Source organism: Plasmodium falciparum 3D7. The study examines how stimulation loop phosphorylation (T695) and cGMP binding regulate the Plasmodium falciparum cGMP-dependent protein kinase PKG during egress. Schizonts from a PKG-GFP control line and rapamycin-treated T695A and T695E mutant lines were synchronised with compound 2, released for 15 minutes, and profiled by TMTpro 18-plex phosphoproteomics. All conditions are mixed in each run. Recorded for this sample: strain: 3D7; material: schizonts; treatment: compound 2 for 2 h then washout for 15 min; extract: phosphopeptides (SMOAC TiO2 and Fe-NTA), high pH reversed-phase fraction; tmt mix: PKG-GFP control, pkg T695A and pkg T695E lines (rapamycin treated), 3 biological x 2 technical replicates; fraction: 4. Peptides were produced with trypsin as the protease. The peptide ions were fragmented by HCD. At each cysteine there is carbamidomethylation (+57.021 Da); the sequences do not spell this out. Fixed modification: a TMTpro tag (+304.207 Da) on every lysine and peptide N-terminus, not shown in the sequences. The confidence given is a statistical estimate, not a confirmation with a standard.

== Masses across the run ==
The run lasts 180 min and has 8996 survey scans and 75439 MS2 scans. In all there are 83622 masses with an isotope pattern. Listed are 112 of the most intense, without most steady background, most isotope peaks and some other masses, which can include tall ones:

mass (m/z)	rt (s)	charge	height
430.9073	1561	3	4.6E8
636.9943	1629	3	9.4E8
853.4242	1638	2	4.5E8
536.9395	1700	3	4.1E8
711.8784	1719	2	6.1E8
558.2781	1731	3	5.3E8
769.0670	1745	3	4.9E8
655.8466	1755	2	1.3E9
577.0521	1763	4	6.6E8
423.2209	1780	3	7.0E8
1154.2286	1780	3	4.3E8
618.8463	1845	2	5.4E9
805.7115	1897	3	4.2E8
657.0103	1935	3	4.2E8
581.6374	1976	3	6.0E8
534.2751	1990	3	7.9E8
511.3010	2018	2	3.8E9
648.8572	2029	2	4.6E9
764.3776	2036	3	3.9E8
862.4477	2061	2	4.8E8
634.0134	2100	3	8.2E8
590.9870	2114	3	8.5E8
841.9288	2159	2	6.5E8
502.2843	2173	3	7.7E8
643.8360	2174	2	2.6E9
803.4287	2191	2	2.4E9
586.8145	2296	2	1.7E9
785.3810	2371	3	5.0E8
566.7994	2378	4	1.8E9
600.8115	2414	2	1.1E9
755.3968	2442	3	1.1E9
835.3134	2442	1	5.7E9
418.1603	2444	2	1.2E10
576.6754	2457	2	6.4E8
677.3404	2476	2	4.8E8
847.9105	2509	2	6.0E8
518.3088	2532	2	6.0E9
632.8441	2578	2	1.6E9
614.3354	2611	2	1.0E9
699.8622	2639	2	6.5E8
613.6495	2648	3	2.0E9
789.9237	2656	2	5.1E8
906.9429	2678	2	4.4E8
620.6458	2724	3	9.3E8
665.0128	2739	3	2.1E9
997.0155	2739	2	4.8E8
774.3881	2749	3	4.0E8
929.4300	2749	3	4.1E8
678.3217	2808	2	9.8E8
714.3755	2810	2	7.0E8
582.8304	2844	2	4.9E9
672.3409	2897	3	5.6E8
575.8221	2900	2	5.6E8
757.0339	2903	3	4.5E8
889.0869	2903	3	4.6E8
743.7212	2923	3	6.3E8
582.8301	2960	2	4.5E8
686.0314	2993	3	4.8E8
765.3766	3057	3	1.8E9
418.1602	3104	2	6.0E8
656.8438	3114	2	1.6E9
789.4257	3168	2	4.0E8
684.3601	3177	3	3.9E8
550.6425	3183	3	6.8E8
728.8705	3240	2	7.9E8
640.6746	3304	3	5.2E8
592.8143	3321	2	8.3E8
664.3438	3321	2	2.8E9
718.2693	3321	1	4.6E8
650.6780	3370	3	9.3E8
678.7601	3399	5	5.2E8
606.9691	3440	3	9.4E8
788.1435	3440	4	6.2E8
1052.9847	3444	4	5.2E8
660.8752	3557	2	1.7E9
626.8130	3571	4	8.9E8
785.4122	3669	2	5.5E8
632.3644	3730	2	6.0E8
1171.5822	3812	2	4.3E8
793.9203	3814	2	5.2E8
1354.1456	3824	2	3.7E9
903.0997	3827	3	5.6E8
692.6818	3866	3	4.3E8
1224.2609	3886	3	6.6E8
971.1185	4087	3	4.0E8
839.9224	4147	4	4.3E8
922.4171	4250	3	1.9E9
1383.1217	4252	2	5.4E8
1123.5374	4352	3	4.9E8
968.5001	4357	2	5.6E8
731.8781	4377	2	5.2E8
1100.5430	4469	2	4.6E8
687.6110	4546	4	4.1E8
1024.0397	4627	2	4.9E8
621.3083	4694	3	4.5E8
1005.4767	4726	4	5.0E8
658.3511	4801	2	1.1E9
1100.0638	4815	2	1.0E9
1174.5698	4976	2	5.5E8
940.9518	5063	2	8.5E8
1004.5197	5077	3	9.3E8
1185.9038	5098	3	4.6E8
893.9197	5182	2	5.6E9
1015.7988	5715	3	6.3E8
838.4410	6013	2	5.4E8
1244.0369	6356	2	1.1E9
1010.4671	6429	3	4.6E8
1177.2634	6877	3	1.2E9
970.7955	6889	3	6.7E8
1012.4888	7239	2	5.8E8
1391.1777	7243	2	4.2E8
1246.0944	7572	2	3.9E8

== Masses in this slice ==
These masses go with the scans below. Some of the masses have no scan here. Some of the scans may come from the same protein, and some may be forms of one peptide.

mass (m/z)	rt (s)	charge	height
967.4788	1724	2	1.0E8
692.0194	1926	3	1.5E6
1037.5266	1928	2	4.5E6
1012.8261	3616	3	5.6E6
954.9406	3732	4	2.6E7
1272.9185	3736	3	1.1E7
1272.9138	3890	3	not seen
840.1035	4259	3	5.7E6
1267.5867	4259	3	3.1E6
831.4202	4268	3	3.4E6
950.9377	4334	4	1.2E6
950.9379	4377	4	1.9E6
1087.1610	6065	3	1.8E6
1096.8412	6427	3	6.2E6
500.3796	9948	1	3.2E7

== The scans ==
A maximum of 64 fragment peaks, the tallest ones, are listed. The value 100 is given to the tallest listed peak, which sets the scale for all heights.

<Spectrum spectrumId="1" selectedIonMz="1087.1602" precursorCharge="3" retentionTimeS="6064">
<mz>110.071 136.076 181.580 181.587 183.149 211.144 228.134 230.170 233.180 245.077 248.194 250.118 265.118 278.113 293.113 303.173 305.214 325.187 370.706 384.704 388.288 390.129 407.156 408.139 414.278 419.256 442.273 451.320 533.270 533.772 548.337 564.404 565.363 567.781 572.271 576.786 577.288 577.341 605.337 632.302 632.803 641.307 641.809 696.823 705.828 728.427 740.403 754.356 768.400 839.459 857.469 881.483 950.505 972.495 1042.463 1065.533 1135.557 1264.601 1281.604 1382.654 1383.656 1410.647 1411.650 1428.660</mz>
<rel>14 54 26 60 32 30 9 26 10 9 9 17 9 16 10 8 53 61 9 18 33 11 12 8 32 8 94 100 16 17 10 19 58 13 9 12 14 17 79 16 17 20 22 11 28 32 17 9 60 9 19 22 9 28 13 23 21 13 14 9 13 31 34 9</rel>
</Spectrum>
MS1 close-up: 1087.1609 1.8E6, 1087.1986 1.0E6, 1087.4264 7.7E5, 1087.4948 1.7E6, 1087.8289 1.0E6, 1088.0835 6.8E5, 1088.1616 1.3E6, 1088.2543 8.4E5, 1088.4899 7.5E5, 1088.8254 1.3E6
Ranked matches:
- HYYLS[Phospho]DSEEPLNYEYDEYNK 95%
- HYYLSDS[Phospho]EEPLNYEYDEYNK 5%
From: Rad4 beta-hairpin domain-containing protein (PF3D7_1432600, Q8ILD6)
Peak assignments for the leading candidate:
110.071: imm. H
136.076: imm. Y
183.149: PL-CO internal
211.144: PL internal
228.134: LN internal
245.077: DE internal
250.118: NY-CO internal
265.118: YE-CO internal
278.113: NY internal
293.113: YE internal
303.173: b(2) 2+
305.214: whole tag
325.187: PLN internal
384.704: b(3) 2+
390.129: EYD-H2O internal
407.156: NYE internal
408.139: EYD internal
414.278: a(1)
442.273: b(1)
451.320: y(1)
533.270: b(6)-H3PO4 2+
533.772: b(6)-H3PO4 2+ 13C
548.337: y(2)-NH3
565.363: y(2)
576.786: b(7)-H3PO4 2+
577.288: b(7)-H3PO4 2+ 13C
577.341: a(2)
605.337: b(2)
632.803: y(7) 2+
641.307: b(8)-H3PO4 2+
641.809: b(8)-H3PO4 2+ 13C
705.828: b(9)-H3PO4 2+
728.427: y(3)
740.403: a(3)
754.356: b(10)-H3PO4 2+
768.400: b(3)
839.459: y(4)-H2O
857.469: y(4)
881.483: b(4)
950.505: b(5)-H3PO4
972.495: y(5)
1065.533: b(6)-H3PO4
1135.557: y(6)
1264.601: y(7)
1281.604: b(8)-H3PO4
1410.647: b(9)-H3PO4
1411.650: b(9)-H3PO4 13C

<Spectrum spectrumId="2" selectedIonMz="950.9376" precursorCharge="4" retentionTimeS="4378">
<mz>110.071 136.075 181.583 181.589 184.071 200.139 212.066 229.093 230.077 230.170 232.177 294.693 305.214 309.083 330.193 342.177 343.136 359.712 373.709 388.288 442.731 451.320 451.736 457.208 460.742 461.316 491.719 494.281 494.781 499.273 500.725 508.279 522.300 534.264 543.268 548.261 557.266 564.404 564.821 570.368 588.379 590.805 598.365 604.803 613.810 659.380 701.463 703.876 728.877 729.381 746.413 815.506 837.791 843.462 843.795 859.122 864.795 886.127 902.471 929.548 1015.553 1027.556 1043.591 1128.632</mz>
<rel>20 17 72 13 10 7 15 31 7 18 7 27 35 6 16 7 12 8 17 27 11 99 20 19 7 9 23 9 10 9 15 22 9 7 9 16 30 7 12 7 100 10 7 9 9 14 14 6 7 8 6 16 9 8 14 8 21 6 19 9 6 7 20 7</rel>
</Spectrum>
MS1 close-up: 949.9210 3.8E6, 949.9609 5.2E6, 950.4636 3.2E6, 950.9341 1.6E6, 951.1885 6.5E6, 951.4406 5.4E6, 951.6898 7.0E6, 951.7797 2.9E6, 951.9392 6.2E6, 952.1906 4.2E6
Ranked matches:
- RES[Phospho]SS[Phospho]SLLYNNNNNNNMNNINNNIHK 80%
- RES[Phospho]SSS[Phospho]LLYNNNNNNNMNNINNNIHK 10%
- RESS[Phospho]S[Phospho]SLLYNNNNNNNMNNINNNIHK 5%
From: Clathrin light chain (PF3D7_1435500, Q8ILA9)
Peak assignments for the leading candidate:
110.071: imm. H
136.075: imm. Y
229.093: NN internal
294.693: y(2) 2+
305.214: whole tag
330.193: b(3)-H3PO4 2+
342.177: NNI internal
343.136: NNN internal
373.709: b(4)-H3PO4 2+
451.320: y(1)
457.208: b(5)-H3PO4 2+
461.316: b(1)
500.725: b(6)-H3PO4 2+
522.300: y(6) 2+
557.266: b(7)-H3PO4 2+
570.368: y(2)-H2O
588.379: y(2)
613.810: b(8)-H3PO4 2+
659.380: b(3)-H3PO4
701.463: y(3)
746.413: b(4)-H3PO4
815.506: y(4)
929.548: y(5)
1043.591: y(6)

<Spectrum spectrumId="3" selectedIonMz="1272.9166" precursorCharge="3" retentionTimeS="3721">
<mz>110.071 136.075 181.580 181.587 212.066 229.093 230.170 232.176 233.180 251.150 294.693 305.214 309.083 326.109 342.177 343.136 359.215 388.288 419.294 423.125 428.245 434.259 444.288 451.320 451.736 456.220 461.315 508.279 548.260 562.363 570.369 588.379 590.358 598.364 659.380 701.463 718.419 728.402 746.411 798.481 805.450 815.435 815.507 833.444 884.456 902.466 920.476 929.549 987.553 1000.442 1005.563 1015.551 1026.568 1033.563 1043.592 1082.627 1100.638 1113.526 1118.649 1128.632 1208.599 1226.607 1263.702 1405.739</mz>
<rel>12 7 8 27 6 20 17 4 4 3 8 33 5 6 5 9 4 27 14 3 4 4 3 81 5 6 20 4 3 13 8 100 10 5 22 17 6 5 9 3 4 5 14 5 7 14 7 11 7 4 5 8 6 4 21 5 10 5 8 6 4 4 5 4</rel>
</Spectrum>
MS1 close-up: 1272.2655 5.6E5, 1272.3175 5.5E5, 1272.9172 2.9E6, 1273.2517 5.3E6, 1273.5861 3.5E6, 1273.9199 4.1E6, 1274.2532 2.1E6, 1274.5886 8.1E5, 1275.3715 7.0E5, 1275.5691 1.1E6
Ranked matches:
- RES[Phospho]SSSLLY[Phospho]NNNNNNNM[Oxidation]NNINNNIHK 45%
- RESS[Phospho]SSLLY[Phospho]NNNNNNNM[Oxidation]NNINNNIHK 25%
- RESSS[Phospho]SLLY[Phospho]NNNNNNNM[Oxidation]NNINNNIHK 10%
- RES[Phospho]SSS[Phospho]LLYNNNNNNNM[Oxidation]NNINNNIHK 5%
From: Clathrin light chain (PF3D7_1435500, Q8ILA9)
Peak assignments for the leading candidate:
110.071: imm. H
136.075: imm. Y
229.093: NN internal
251.150: IH internal
294.693: y(2) 2+
305.214: whole tag
342.177: NNI internal
343.136: NNN internal
451.320: y(1)
456.220: NNIN internal
461.315: b(1)
562.363: a(2)
570.369: y(2)-H2O
588.379: y(2)
590.358: b(2)
659.380: b(3)-H3PO4
701.463: y(3)
746.411: b(4)-H3PO4
798.481: y(4)-NH3
815.507: y(4)
833.444: b(5)-H3PO4
920.476: b(6)-H3PO4
929.549: y(5)
1000.442: b(6)-H2O
1026.568: y(6)-NH3
1033.563: b(7)-H3PO4
1043.592: y(6)
1113.526: b(7)-H2O
1226.607: b(8)-H2O

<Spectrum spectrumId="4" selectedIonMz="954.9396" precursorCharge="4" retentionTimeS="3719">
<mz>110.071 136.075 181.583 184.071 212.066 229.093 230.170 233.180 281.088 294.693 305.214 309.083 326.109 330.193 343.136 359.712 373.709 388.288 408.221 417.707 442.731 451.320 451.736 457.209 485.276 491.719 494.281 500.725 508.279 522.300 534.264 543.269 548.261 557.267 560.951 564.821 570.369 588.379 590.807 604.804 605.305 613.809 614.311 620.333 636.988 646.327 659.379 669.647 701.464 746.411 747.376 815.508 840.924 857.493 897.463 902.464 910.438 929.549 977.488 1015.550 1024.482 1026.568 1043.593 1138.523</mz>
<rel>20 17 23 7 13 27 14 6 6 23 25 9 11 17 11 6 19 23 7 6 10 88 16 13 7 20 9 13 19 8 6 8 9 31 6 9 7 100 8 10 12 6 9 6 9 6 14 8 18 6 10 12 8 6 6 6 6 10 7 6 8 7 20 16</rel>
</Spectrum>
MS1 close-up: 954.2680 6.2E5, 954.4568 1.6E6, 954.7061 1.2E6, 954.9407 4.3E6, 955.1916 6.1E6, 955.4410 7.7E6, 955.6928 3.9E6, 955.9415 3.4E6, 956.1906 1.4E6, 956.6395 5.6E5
Ranked matches:
- RES[Phospho]SS[Phospho]SLLYNNNNNNNM[Oxidation]NNINNNIHK 70%
- RESS[Phospho]S[Phospho]SLLYNNNNNNNM[Oxidation]NNINNNIHK 10%
- RES[Phospho]SSS[Phospho]LLYNNNNNNNM[Oxidation]NNINNNIHK 5%
From: Clathrin light chain (PF3D7_1435500, Q8ILA9)
Peak assignments for the leading candidate:
110.071: imm. H
136.075: imm. Y
229.093: NN internal
294.693: y(2) 2+
305.214: whole tag
330.193: b(3)-H3PO4 2+
343.136: NNN internal
373.709: b(4)-H3PO4 2+
451.320: y(1)
457.209: b(5)-H3PO4 2+
500.725: b(6)-H3PO4 2+
522.300: y(6) 2+
557.267: b(7)-H3PO4 2+
570.369: y(2)-H2O
588.379: y(2)
613.809: b(8)-H3PO4 2+
659.379: b(3)-H3PO4
701.464: y(3)
746.411: b(4)-H3PO4
815.508: y(4)
929.549: y(5)
1026.568: y(6)-NH3
1043.593: y(6)

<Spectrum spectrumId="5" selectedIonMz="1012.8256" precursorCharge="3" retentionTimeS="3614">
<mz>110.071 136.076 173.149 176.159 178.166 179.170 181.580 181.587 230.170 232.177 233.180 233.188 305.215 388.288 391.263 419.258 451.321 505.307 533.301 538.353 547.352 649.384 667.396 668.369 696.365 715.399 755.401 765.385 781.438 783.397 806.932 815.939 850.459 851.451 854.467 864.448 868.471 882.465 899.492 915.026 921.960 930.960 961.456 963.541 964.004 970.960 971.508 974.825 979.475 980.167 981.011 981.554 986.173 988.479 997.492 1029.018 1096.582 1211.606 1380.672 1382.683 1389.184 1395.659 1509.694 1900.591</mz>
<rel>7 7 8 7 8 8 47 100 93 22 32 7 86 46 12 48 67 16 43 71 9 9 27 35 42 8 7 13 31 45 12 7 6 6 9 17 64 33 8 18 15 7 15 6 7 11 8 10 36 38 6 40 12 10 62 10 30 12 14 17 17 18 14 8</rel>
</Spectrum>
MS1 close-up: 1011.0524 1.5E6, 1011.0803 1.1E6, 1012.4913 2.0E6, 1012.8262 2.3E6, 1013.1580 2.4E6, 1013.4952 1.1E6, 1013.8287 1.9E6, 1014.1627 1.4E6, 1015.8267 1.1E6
Ranked matches:
- NNYSVDKNS[Phospho]DDDISNESK 99%
From: Rad4 beta-hairpin domain-containing protein (PF3D7_1432600, Q8ILD6)
Peak assignments:
136.076: imm. Y
305.215: whole tag
391.263: a(1)
419.258: b(1)
451.321: y(1)
505.307: a(2)
533.301: b(2)
538.353: y(2)
547.352: KN internal
649.384: y(3)-H2O
667.396: y(3)
668.369: a(3)
696.365: b(3)
715.399: b(7) 2+
755.401: a(4)
765.385: b(4)-H2O
781.438: y(4)
783.397: b(4)
806.932: b(9)-H3PO4 2+
850.459: y(5)-H2O
851.451: y(5)-NH3
854.467: a(5)
864.448: b(5)-H2O
868.471: y(5)
882.465: b(5)
921.960: b(11)-H3PO4 2+
963.541: y(6)-H2O
971.508: y(12)-H3PO4 2+
979.475: b(6)-H2O
980.167: precursor-H3PO4 3+
981.554: y(6)
997.492: b(6)
1029.018: y(13)-H3PO4 2+
1096.582: y(7)
1211.606: y(8)
1395.659: y(10)-H3PO4
1509.694: y(11)-H3PO4

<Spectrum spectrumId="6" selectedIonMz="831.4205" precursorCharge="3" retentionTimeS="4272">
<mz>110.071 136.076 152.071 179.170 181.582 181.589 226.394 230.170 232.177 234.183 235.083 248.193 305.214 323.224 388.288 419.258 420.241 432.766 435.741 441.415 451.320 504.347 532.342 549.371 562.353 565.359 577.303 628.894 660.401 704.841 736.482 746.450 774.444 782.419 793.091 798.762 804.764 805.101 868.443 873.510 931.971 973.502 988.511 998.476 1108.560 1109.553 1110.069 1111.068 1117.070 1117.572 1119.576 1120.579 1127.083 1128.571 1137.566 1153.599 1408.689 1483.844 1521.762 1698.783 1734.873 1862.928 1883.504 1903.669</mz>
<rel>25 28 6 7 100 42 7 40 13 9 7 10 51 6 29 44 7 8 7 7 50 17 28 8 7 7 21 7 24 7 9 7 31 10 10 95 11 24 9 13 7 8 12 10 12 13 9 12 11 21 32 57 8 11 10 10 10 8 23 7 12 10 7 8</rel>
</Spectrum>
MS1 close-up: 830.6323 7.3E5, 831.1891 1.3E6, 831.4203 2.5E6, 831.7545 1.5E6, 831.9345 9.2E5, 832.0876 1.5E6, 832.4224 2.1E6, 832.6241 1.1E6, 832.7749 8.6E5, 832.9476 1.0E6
Ranked matches:
- NIQNVLS[Phospho]ADCEERQK 99%
From: protein-serine/threonine phosphatase (PF3D7_1355700, Q8IDE5)
Peak assignments:
305.214: whole tag
419.258: b(1)
432.766: y(4) 2+
451.320: y(1)
504.347: a(2)
532.342: b(2)
562.353: y(2)-NH3
577.303: y(6) 2+
660.401: b(3)
704.841: y(9)-H3PO4 2+
746.450: a(4)
774.444: b(4)
798.762: precursor-H3PO4 3+
873.510: b(5)
931.971: y(13)-H3PO4 2+
988.511: y(14)-H3PO4 2+
1153.599: b(7)
1408.689: y(9)-H3PO4
1521.762: y(10)-H3PO4
1734.873: y(12)-H3PO4
1862.928: y(13)-H3PO4

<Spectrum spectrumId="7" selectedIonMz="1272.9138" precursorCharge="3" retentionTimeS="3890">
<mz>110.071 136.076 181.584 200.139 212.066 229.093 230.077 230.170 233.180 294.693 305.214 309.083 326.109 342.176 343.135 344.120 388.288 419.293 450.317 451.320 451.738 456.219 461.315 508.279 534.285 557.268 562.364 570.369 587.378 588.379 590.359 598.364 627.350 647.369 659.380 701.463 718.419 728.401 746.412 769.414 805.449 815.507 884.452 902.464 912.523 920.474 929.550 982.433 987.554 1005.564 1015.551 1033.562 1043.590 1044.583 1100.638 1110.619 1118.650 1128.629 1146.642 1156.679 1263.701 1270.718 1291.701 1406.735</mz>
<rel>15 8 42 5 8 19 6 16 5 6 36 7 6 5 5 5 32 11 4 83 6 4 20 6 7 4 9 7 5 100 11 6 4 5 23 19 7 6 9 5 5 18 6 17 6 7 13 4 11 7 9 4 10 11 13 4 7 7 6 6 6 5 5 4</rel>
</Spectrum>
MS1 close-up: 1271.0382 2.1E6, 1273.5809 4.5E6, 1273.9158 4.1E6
Ranked matches:
- RES[Phospho]SSSLLY[Phospho]NNNNNNNM[Oxidation]NNINNNIHK 35%
- RESS[Phospho]SSLLY[Phospho]NNNNNNNM[Oxidation]NNINNNIHK 20%
- RESSSS[Phospho]LLY[Phospho]NNNNNNNM[Oxidation]NNINNNIHK 20%
- RESSS[Phospho]SLLY[Phospho]NNNNNNNM[Oxidation]NNINNNIHK 15%
From: Clathrin light chain (PF3D7_1435500, Q8ILA9)
Peak assignments for the leading candidate:
110.071: imm. H
136.076: imm. Y
229.093: NN internal
294.693: y(2) 2+
305.214: whole tag
342.176: NNI internal
343.135: NNN internal
451.320: y(1)
456.219: NNIN internal
461.315: b(1)
557.268: b(7)-H2O 2+
562.364: a(2)
570.369: y(2)-H2O
588.379: y(2)
590.359: b(2)
627.350: y(8)-NH3 2+
659.380: b(3)-H3PO4
701.463: y(3)
746.412: b(4)-H3PO4
815.507: y(4)
912.523: y(5)-NH3
920.474: b(6)-H3PO4
929.550: y(5)
1033.562: b(7)-H3PO4
1043.590: y(6)
1146.642: b(8)-H3PO4
1156.679: y(7)
1270.718: y(8)

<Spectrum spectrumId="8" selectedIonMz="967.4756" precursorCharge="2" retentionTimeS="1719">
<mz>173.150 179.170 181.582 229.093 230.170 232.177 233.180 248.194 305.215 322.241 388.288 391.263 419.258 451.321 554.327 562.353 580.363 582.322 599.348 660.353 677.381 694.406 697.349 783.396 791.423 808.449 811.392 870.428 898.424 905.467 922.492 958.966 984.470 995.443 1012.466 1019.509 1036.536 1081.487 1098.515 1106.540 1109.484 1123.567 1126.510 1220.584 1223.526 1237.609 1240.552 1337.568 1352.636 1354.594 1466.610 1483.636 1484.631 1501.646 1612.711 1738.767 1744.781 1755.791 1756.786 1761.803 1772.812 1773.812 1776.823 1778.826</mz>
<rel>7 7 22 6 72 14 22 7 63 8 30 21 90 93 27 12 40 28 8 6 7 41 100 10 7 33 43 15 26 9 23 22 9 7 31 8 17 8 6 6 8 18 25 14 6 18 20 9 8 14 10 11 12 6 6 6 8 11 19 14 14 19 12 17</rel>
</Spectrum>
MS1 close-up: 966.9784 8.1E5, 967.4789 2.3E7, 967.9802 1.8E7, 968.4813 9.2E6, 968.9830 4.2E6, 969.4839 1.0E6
Ranked matches:
- NYDNSNNNNEK 99%
From: Clathrin light chain (PF3D7_1435500, Q8ILA9)
Peak assignments:
229.093: NN internal
305.215: whole tag
391.263: a(1)
419.258: b(1)
451.321: y(1)
554.327: a(2)
562.353: y(2)-H2O
580.363: y(2)
582.322: b(2)
677.381: y(3)-NH3
694.406: y(3)
697.349: b(3)
783.396: a(4)
791.423: y(4)-NH3
808.449: y(4)
811.392: b(4)
870.428: a(5)
898.424: b(5)
905.467: y(5)-NH3
922.492: y(5)
958.966: precursor-NH3 2+
984.470: a(6)
995.443: b(6)-NH3
1012.466: b(6)
1019.509: y(6)-NH3
1036.536: y(6)
1098.515: a(7)
1106.540: y(7)-NH3
1109.484: b(7)-NH3
1123.567: y(7)
1126.510: b(7)
1220.584: y(8)-NH3
1223.526: b(8)-NH3
1237.609: y(8)
1240.552: b(8)
1337.568: b(9)-NH3
1352.636: y(9)
1354.594: b(9)
1466.610: b(10)-NH3
1483.636: b(10)
1484.631: b(10) 13C

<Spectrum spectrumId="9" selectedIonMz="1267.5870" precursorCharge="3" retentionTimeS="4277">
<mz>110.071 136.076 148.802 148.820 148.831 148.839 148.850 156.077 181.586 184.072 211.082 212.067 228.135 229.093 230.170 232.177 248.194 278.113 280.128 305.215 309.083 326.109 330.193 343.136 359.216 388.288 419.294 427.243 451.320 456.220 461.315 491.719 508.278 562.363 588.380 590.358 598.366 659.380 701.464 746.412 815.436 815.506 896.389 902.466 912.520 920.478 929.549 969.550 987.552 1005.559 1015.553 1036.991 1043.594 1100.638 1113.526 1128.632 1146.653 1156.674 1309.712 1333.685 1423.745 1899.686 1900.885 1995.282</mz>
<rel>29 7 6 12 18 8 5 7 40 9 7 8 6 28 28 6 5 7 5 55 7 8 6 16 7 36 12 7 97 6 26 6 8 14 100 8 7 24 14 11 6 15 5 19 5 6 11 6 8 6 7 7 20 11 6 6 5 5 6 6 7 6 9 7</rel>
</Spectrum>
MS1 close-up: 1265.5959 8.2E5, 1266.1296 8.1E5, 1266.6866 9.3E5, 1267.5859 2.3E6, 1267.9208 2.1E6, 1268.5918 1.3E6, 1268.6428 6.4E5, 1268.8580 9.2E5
Ranked matches:
- RES[Phospho]SSSLLY[Phospho]NNNNNNNMNNINNNIHK 75%
- RESS[Phospho]SSLLY[Phospho]NNNNNNNMNNINNNIHK 5%
- RESSS[Phospho]SLLY[Phospho]NNNNNNNMNNINNNIHK 5%
From: Clathrin light chain (PF3D7_1435500, Q8ILA9)
Peak assignments for the leading candidate:
110.071: imm. H
136.076: imm. Y
228.135: NI internal
229.093: NN internal
305.215: whole tag
330.193: b(3)-H3PO4 2+
343.136: NNN internal
451.320: y(1)
456.220: NNIN internal
461.315: b(1)
562.363: a(2)
588.380: y(2)
590.358: b(2)
659.380: b(3)-H3PO4
701.464: y(3)
746.412: b(4)-H3PO4
815.506: y(4)
912.520: y(5)-NH3
920.478: b(6)-H3PO4
929.549: y(5)
1043.594: y(6)
1113.526: b(7)-H2O
1146.653: b(8)-H3PO4
1156.674: y(7)
1900.885: precursor 2+

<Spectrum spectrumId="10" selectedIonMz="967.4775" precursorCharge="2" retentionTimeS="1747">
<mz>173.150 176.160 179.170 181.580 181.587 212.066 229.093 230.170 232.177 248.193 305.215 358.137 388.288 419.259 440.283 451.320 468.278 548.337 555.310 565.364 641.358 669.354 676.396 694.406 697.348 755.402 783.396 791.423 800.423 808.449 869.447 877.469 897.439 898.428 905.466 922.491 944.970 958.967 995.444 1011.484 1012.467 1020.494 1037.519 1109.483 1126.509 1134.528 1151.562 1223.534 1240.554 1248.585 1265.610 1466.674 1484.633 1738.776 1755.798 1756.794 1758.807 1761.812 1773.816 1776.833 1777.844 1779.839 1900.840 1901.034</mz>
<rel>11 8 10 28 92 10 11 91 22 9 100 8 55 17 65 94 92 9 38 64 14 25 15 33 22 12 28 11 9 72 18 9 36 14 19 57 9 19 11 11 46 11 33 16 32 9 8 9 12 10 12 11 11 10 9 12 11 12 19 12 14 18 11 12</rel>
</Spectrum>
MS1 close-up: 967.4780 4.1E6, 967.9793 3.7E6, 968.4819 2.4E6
The same precursor as scan 8 and at about the same time. Recurring here: that scan's b(5), b(6), b(7), b(8), y(1), y(3), y(4) and y(5).
Ranked matches:
- NYDNSNNNNEK 55%
- NYDNSNNNENK 45%
From: Clathrin light chain (PF3D7_1435500, Q8ILA9), if the peptide is right
Peak assignments for the leading candidate:
305.215: whole tag
358.137: NNE internal
419.259: b(1)
451.320: y(1)
669.354: a(3)
676.396: y(3)-H2O
694.406: y(3)
697.348: b(3)
791.423: y(4)-NH3
808.449: y(4)
898.428: b(5)
905.466: y(5)-NH3
922.491: y(5)
958.967: precursor-NH3 2+
995.444: b(6)-NH3
1012.467: b(6)
1109.483: b(7)-NH3
1126.509: b(7)
1223.534: b(8)-NH3
1240.554: b(8)

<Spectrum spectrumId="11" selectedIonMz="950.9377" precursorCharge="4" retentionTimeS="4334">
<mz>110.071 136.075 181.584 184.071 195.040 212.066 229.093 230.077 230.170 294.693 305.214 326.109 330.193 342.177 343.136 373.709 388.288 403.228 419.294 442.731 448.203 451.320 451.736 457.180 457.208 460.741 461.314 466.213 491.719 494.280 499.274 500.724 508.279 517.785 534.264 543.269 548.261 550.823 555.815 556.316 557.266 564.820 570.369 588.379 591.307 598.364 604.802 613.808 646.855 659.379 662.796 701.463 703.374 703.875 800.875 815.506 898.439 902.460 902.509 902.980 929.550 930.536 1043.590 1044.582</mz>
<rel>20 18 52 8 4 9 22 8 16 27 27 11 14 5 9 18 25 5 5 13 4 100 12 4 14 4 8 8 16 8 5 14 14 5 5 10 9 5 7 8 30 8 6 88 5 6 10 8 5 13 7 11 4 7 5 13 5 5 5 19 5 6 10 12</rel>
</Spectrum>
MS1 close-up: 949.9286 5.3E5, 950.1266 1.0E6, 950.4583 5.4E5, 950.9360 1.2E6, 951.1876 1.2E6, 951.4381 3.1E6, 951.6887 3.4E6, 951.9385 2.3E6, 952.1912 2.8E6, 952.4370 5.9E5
Ranked matches:
- RES[Phospho]SS[Phospho]SLLYNNNNNNNMNNINNNIHK 60%
- RES[Phospho]SSS[Phospho]LLYNNNNNNNMNNINNNIHK 30%
From: Clathrin light chain (PF3D7_1435500, Q8ILA9)
Peak assignments for the leading candidate:
110.071: imm. H
136.075: imm. Y
229.093: NN internal
294.693: y(2) 2+
305.214: whole tag
330.193: b(3)-H3PO4 2+
342.177: NNI internal
343.136: NNN internal
373.709: b(4)-H3PO4 2+
451.320: y(1)
457.180: NNNN internal
457.208: b(5)-H3PO4 2+
461.314: b(1)
500.724: b(6)-H3PO4 2+
557.266: b(7)-H3PO4 2+
570.369: y(2)-H2O
588.379: y(2)
613.808: b(8)-H3PO4 2+
659.379: b(3)-H3PO4
662.796: b(8) 2+
701.463: y(3)
815.506: y(4)
929.550: y(5)
1043.590: y(6)

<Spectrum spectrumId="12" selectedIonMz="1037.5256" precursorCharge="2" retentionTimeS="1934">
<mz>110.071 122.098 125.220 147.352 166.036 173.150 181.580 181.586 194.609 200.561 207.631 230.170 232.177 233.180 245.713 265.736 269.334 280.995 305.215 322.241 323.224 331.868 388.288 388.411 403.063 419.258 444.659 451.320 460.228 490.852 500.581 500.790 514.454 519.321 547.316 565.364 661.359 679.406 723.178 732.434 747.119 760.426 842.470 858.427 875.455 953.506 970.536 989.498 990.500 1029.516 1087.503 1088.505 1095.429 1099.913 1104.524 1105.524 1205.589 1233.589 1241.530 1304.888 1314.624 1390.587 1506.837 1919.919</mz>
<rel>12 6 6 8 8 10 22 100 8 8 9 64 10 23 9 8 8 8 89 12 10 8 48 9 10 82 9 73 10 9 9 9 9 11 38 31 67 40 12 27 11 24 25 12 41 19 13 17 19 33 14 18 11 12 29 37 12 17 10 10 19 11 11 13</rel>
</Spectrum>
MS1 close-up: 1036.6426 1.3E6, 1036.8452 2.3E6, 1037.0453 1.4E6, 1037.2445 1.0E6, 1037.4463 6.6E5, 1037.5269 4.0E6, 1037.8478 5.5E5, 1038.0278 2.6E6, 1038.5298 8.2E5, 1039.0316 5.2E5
Ranked matches:
- NQNVDNDQYNNK 99%
From: protein-serine/threonine phosphatase (PF3D7_1355700, Q8IDE5)
Peak assignments:
305.215: whole tag
419.258: b(1)
451.320: y(1)
519.321: a(2)
547.316: b(2)
565.364: y(2)
661.359: b(3)
679.406: y(3)
732.434: a(4)
760.426: b(4)
842.470: y(4)
858.427: b(5)-NH3
875.455: b(5)
953.506: y(5)-NH3
970.536: y(5)
989.498: b(6)
990.500: b(6) 13C
1087.503: b(7)-NH3
1104.524: b(7)
1105.524: b(7) 13C
1314.624: y(8)

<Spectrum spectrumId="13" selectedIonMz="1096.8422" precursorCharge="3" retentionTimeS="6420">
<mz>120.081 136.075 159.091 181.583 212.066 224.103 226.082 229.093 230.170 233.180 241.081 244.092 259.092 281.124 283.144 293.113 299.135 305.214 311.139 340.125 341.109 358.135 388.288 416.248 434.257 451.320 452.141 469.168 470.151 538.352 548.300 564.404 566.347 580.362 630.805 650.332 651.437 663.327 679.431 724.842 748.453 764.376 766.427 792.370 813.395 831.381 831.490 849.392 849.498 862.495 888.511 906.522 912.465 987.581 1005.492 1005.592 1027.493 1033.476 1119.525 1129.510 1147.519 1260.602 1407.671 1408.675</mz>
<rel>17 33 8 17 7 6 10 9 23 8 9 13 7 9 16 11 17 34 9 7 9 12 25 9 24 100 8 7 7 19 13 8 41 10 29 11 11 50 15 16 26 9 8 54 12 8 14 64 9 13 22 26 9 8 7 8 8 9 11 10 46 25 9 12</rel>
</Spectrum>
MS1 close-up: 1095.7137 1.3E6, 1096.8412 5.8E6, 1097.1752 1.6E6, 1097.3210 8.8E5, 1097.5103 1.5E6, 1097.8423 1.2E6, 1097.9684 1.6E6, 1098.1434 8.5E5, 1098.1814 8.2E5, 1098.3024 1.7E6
Ranked matches:
- ENDEGPSNIFYEENNEVGTS[Phospho]LDK 95%
- ENDEGPSNIFYEENNEVGT[Phospho]SLDK 5%
From: Clathrin light chain (PF3D7_1435500, Q8ILA9)
Peak assignments for the leading candidate:
120.081: imm. F
136.075: imm. Y
226.082: EN-H2O internal
229.093: NN internal
241.081: EE-H2O internal
244.092: EN internal
259.092: EE internal
281.124: PSN-H2O internal
283.144: FY-CO internal
293.113: YE internal
299.135: PSN internal
305.214: whole tag
311.139: FY internal
340.125: ENN-H2O internal
358.135: ENN internal
434.257: b(1)
451.320: y(1)
548.300: b(2)
566.347: y(2)
663.327: b(3)
679.431: y(3)
748.453: y(4)-H3PO4
764.376: a(4)
792.370: b(4)
831.381: b(5)-H2O
849.392: b(5)
849.498: y(5)-H3PO4
906.522: y(6)-H3PO4
1005.592: y(7)-H3PO4
1033.476: b(7)
1119.525: y(16)-H2O 2+
1129.510: b(8)-H2O
1147.519: b(8)
1260.602: b(9)
1407.671: b(10)
1408.675: b(10) 13C

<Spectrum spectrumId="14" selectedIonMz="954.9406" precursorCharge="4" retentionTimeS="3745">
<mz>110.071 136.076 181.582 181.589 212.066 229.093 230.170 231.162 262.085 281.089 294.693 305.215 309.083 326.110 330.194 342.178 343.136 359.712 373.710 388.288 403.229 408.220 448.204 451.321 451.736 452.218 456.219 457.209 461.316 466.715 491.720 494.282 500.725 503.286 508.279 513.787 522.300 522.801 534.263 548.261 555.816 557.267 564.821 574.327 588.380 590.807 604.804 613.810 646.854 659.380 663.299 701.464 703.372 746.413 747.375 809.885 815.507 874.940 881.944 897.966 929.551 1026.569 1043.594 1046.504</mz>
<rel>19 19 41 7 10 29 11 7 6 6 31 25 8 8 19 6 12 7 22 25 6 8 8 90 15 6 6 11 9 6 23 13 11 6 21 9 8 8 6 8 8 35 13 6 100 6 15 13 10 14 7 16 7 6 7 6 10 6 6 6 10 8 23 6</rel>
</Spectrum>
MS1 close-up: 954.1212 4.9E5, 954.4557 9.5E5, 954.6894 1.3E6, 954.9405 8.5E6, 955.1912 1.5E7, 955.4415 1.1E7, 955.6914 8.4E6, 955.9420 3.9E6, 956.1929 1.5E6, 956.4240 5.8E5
Ranked matches:
- RES[Phospho]SS[Phospho]SLLYNNNNNNNM[Oxidation]NNINNNIHK 80%
- RES[Phospho]SSS[Phospho]LLYNNNNNNNM[Oxidation]NNINNNIHK 10%
- RESS[Phospho]S[Phospho]SLLYNNNNNNNM[Oxidation]NNINNNIHK 5%
From: Clathrin light chain (PF3D7_1435500, Q8ILA9)
Peak assignments for the leading candidate:
110.071: imm. H
136.076: imm. Y
229.093: NN internal
231.162: b(1) 2+
262.085: NM[Oxidation] internal
294.693: y(2) 2+
305.215: whole tag
330.194: b(3)-H3PO4 2+
342.178: NNI internal
343.136: NNN internal
373.710: b(4)-H3PO4 2+
451.321: y(1)
456.219: NNIN internal
457.209: b(5)-H3PO4 2+
461.316: b(1)
500.725: b(6)-H3PO4 2+
513.787: y(6)-NH3 2+
522.300: y(6) 2+
522.801: y(6) 2+ 13C
557.267: b(7)-H3PO4 2+
588.380: y(2)
613.810: b(8)-H3PO4 2+
659.380: b(3)-H3PO4
701.464: y(3)
746.413: b(4)-H3PO4
815.507: y(4)
929.551: y(5)
1026.569: y(6)-NH3
1043.594: y(6)

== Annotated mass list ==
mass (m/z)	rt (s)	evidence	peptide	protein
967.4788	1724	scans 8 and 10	NYDNSNNNNEK	Clathrin light chain (Q8ILA9)
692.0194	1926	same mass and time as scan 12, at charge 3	NQNVDNDQYNNK	protein-serine/threonine phosphatase (Q8IDE5)
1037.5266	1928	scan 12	NQNVDNDQYNNK	protein-serine/threonine phosphatase (Q8IDE5)
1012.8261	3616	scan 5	NNYSVDKNS[Phospho]DDDISNESK	Rad4 beta-hairpin domain-containing protein (Q8ILD6)
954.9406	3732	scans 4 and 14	RES[Phospho]SS[Phospho]SLLYNNNNNNNM[Oxidation]NNINNNIHK (site uncertain)	Clathrin light chain (Q8ILA9)
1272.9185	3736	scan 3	RES[Phospho]SSSLLY[Phospho]NNNNNNNM[Oxidation]NNINNNIHK (site uncertain)	Clathrin light chain (Q8ILA9)
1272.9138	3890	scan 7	RES[Phospho]SSSLLY[Phospho]NNNNNNNM[Oxidation]NNINNNIHK (site uncertain)	Clathrin light chain (Q8ILA9)
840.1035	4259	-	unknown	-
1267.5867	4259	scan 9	RES[Phospho]SSSLLY[Phospho]NNNNNNNMNNINNNIHK (site uncertain)	Clathrin light chain (Q8ILA9)
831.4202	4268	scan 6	NIQNVLS[Phospho]ADCEERQK	protein-serine/threonine phosphatase (Q8IDE5)
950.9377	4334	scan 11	RES[Phospho]SS[Phospho]SLLYNNNNNNNMNNINNNIHK (site uncertain)	Clathrin light chain (Q8ILA9)
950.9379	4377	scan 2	RES[Phospho]SS[Phospho]SLLYNNNNNNNMNNINNNIHK (site uncertain)	Clathrin light chain (Q8ILA9)
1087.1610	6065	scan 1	HYYLS[Phospho]DSEEPLNYEYDEYNK (site uncertain)	Rad4 beta-hairpin domain-containing protein (Q8ILD6)
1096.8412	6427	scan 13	ENDEGPSNIFYEENNEVGTS[Phospho]LDK (site uncertain)	Clathrin light chain (Q8ILA9)
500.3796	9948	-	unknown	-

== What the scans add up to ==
- Scans 1 and 5: 2 peptides of Rad4 beta-hairpin domain-containing protein (PF3D7_1432600, Q8ILD6). These scans cover residues 150-167 and 959-978 of its 1195 residues.
- Scans 2, 3, 4, 7, 8, 9, 11, 13 and 14: 3 peptides of Clathrin light chain (PF3D7_1435500, Q8ILA9). These scans cover residues 14-47 and 76-101 of its 254 residues. Scan 10 may belong here too.
- Scans 6 and 12: 2 peptides of protein-serine/threonine phosphatase (PF3D7_1355700, Q8IDE5). These scans cover residues 651-662 and 1080-1094 of its 1288 residues.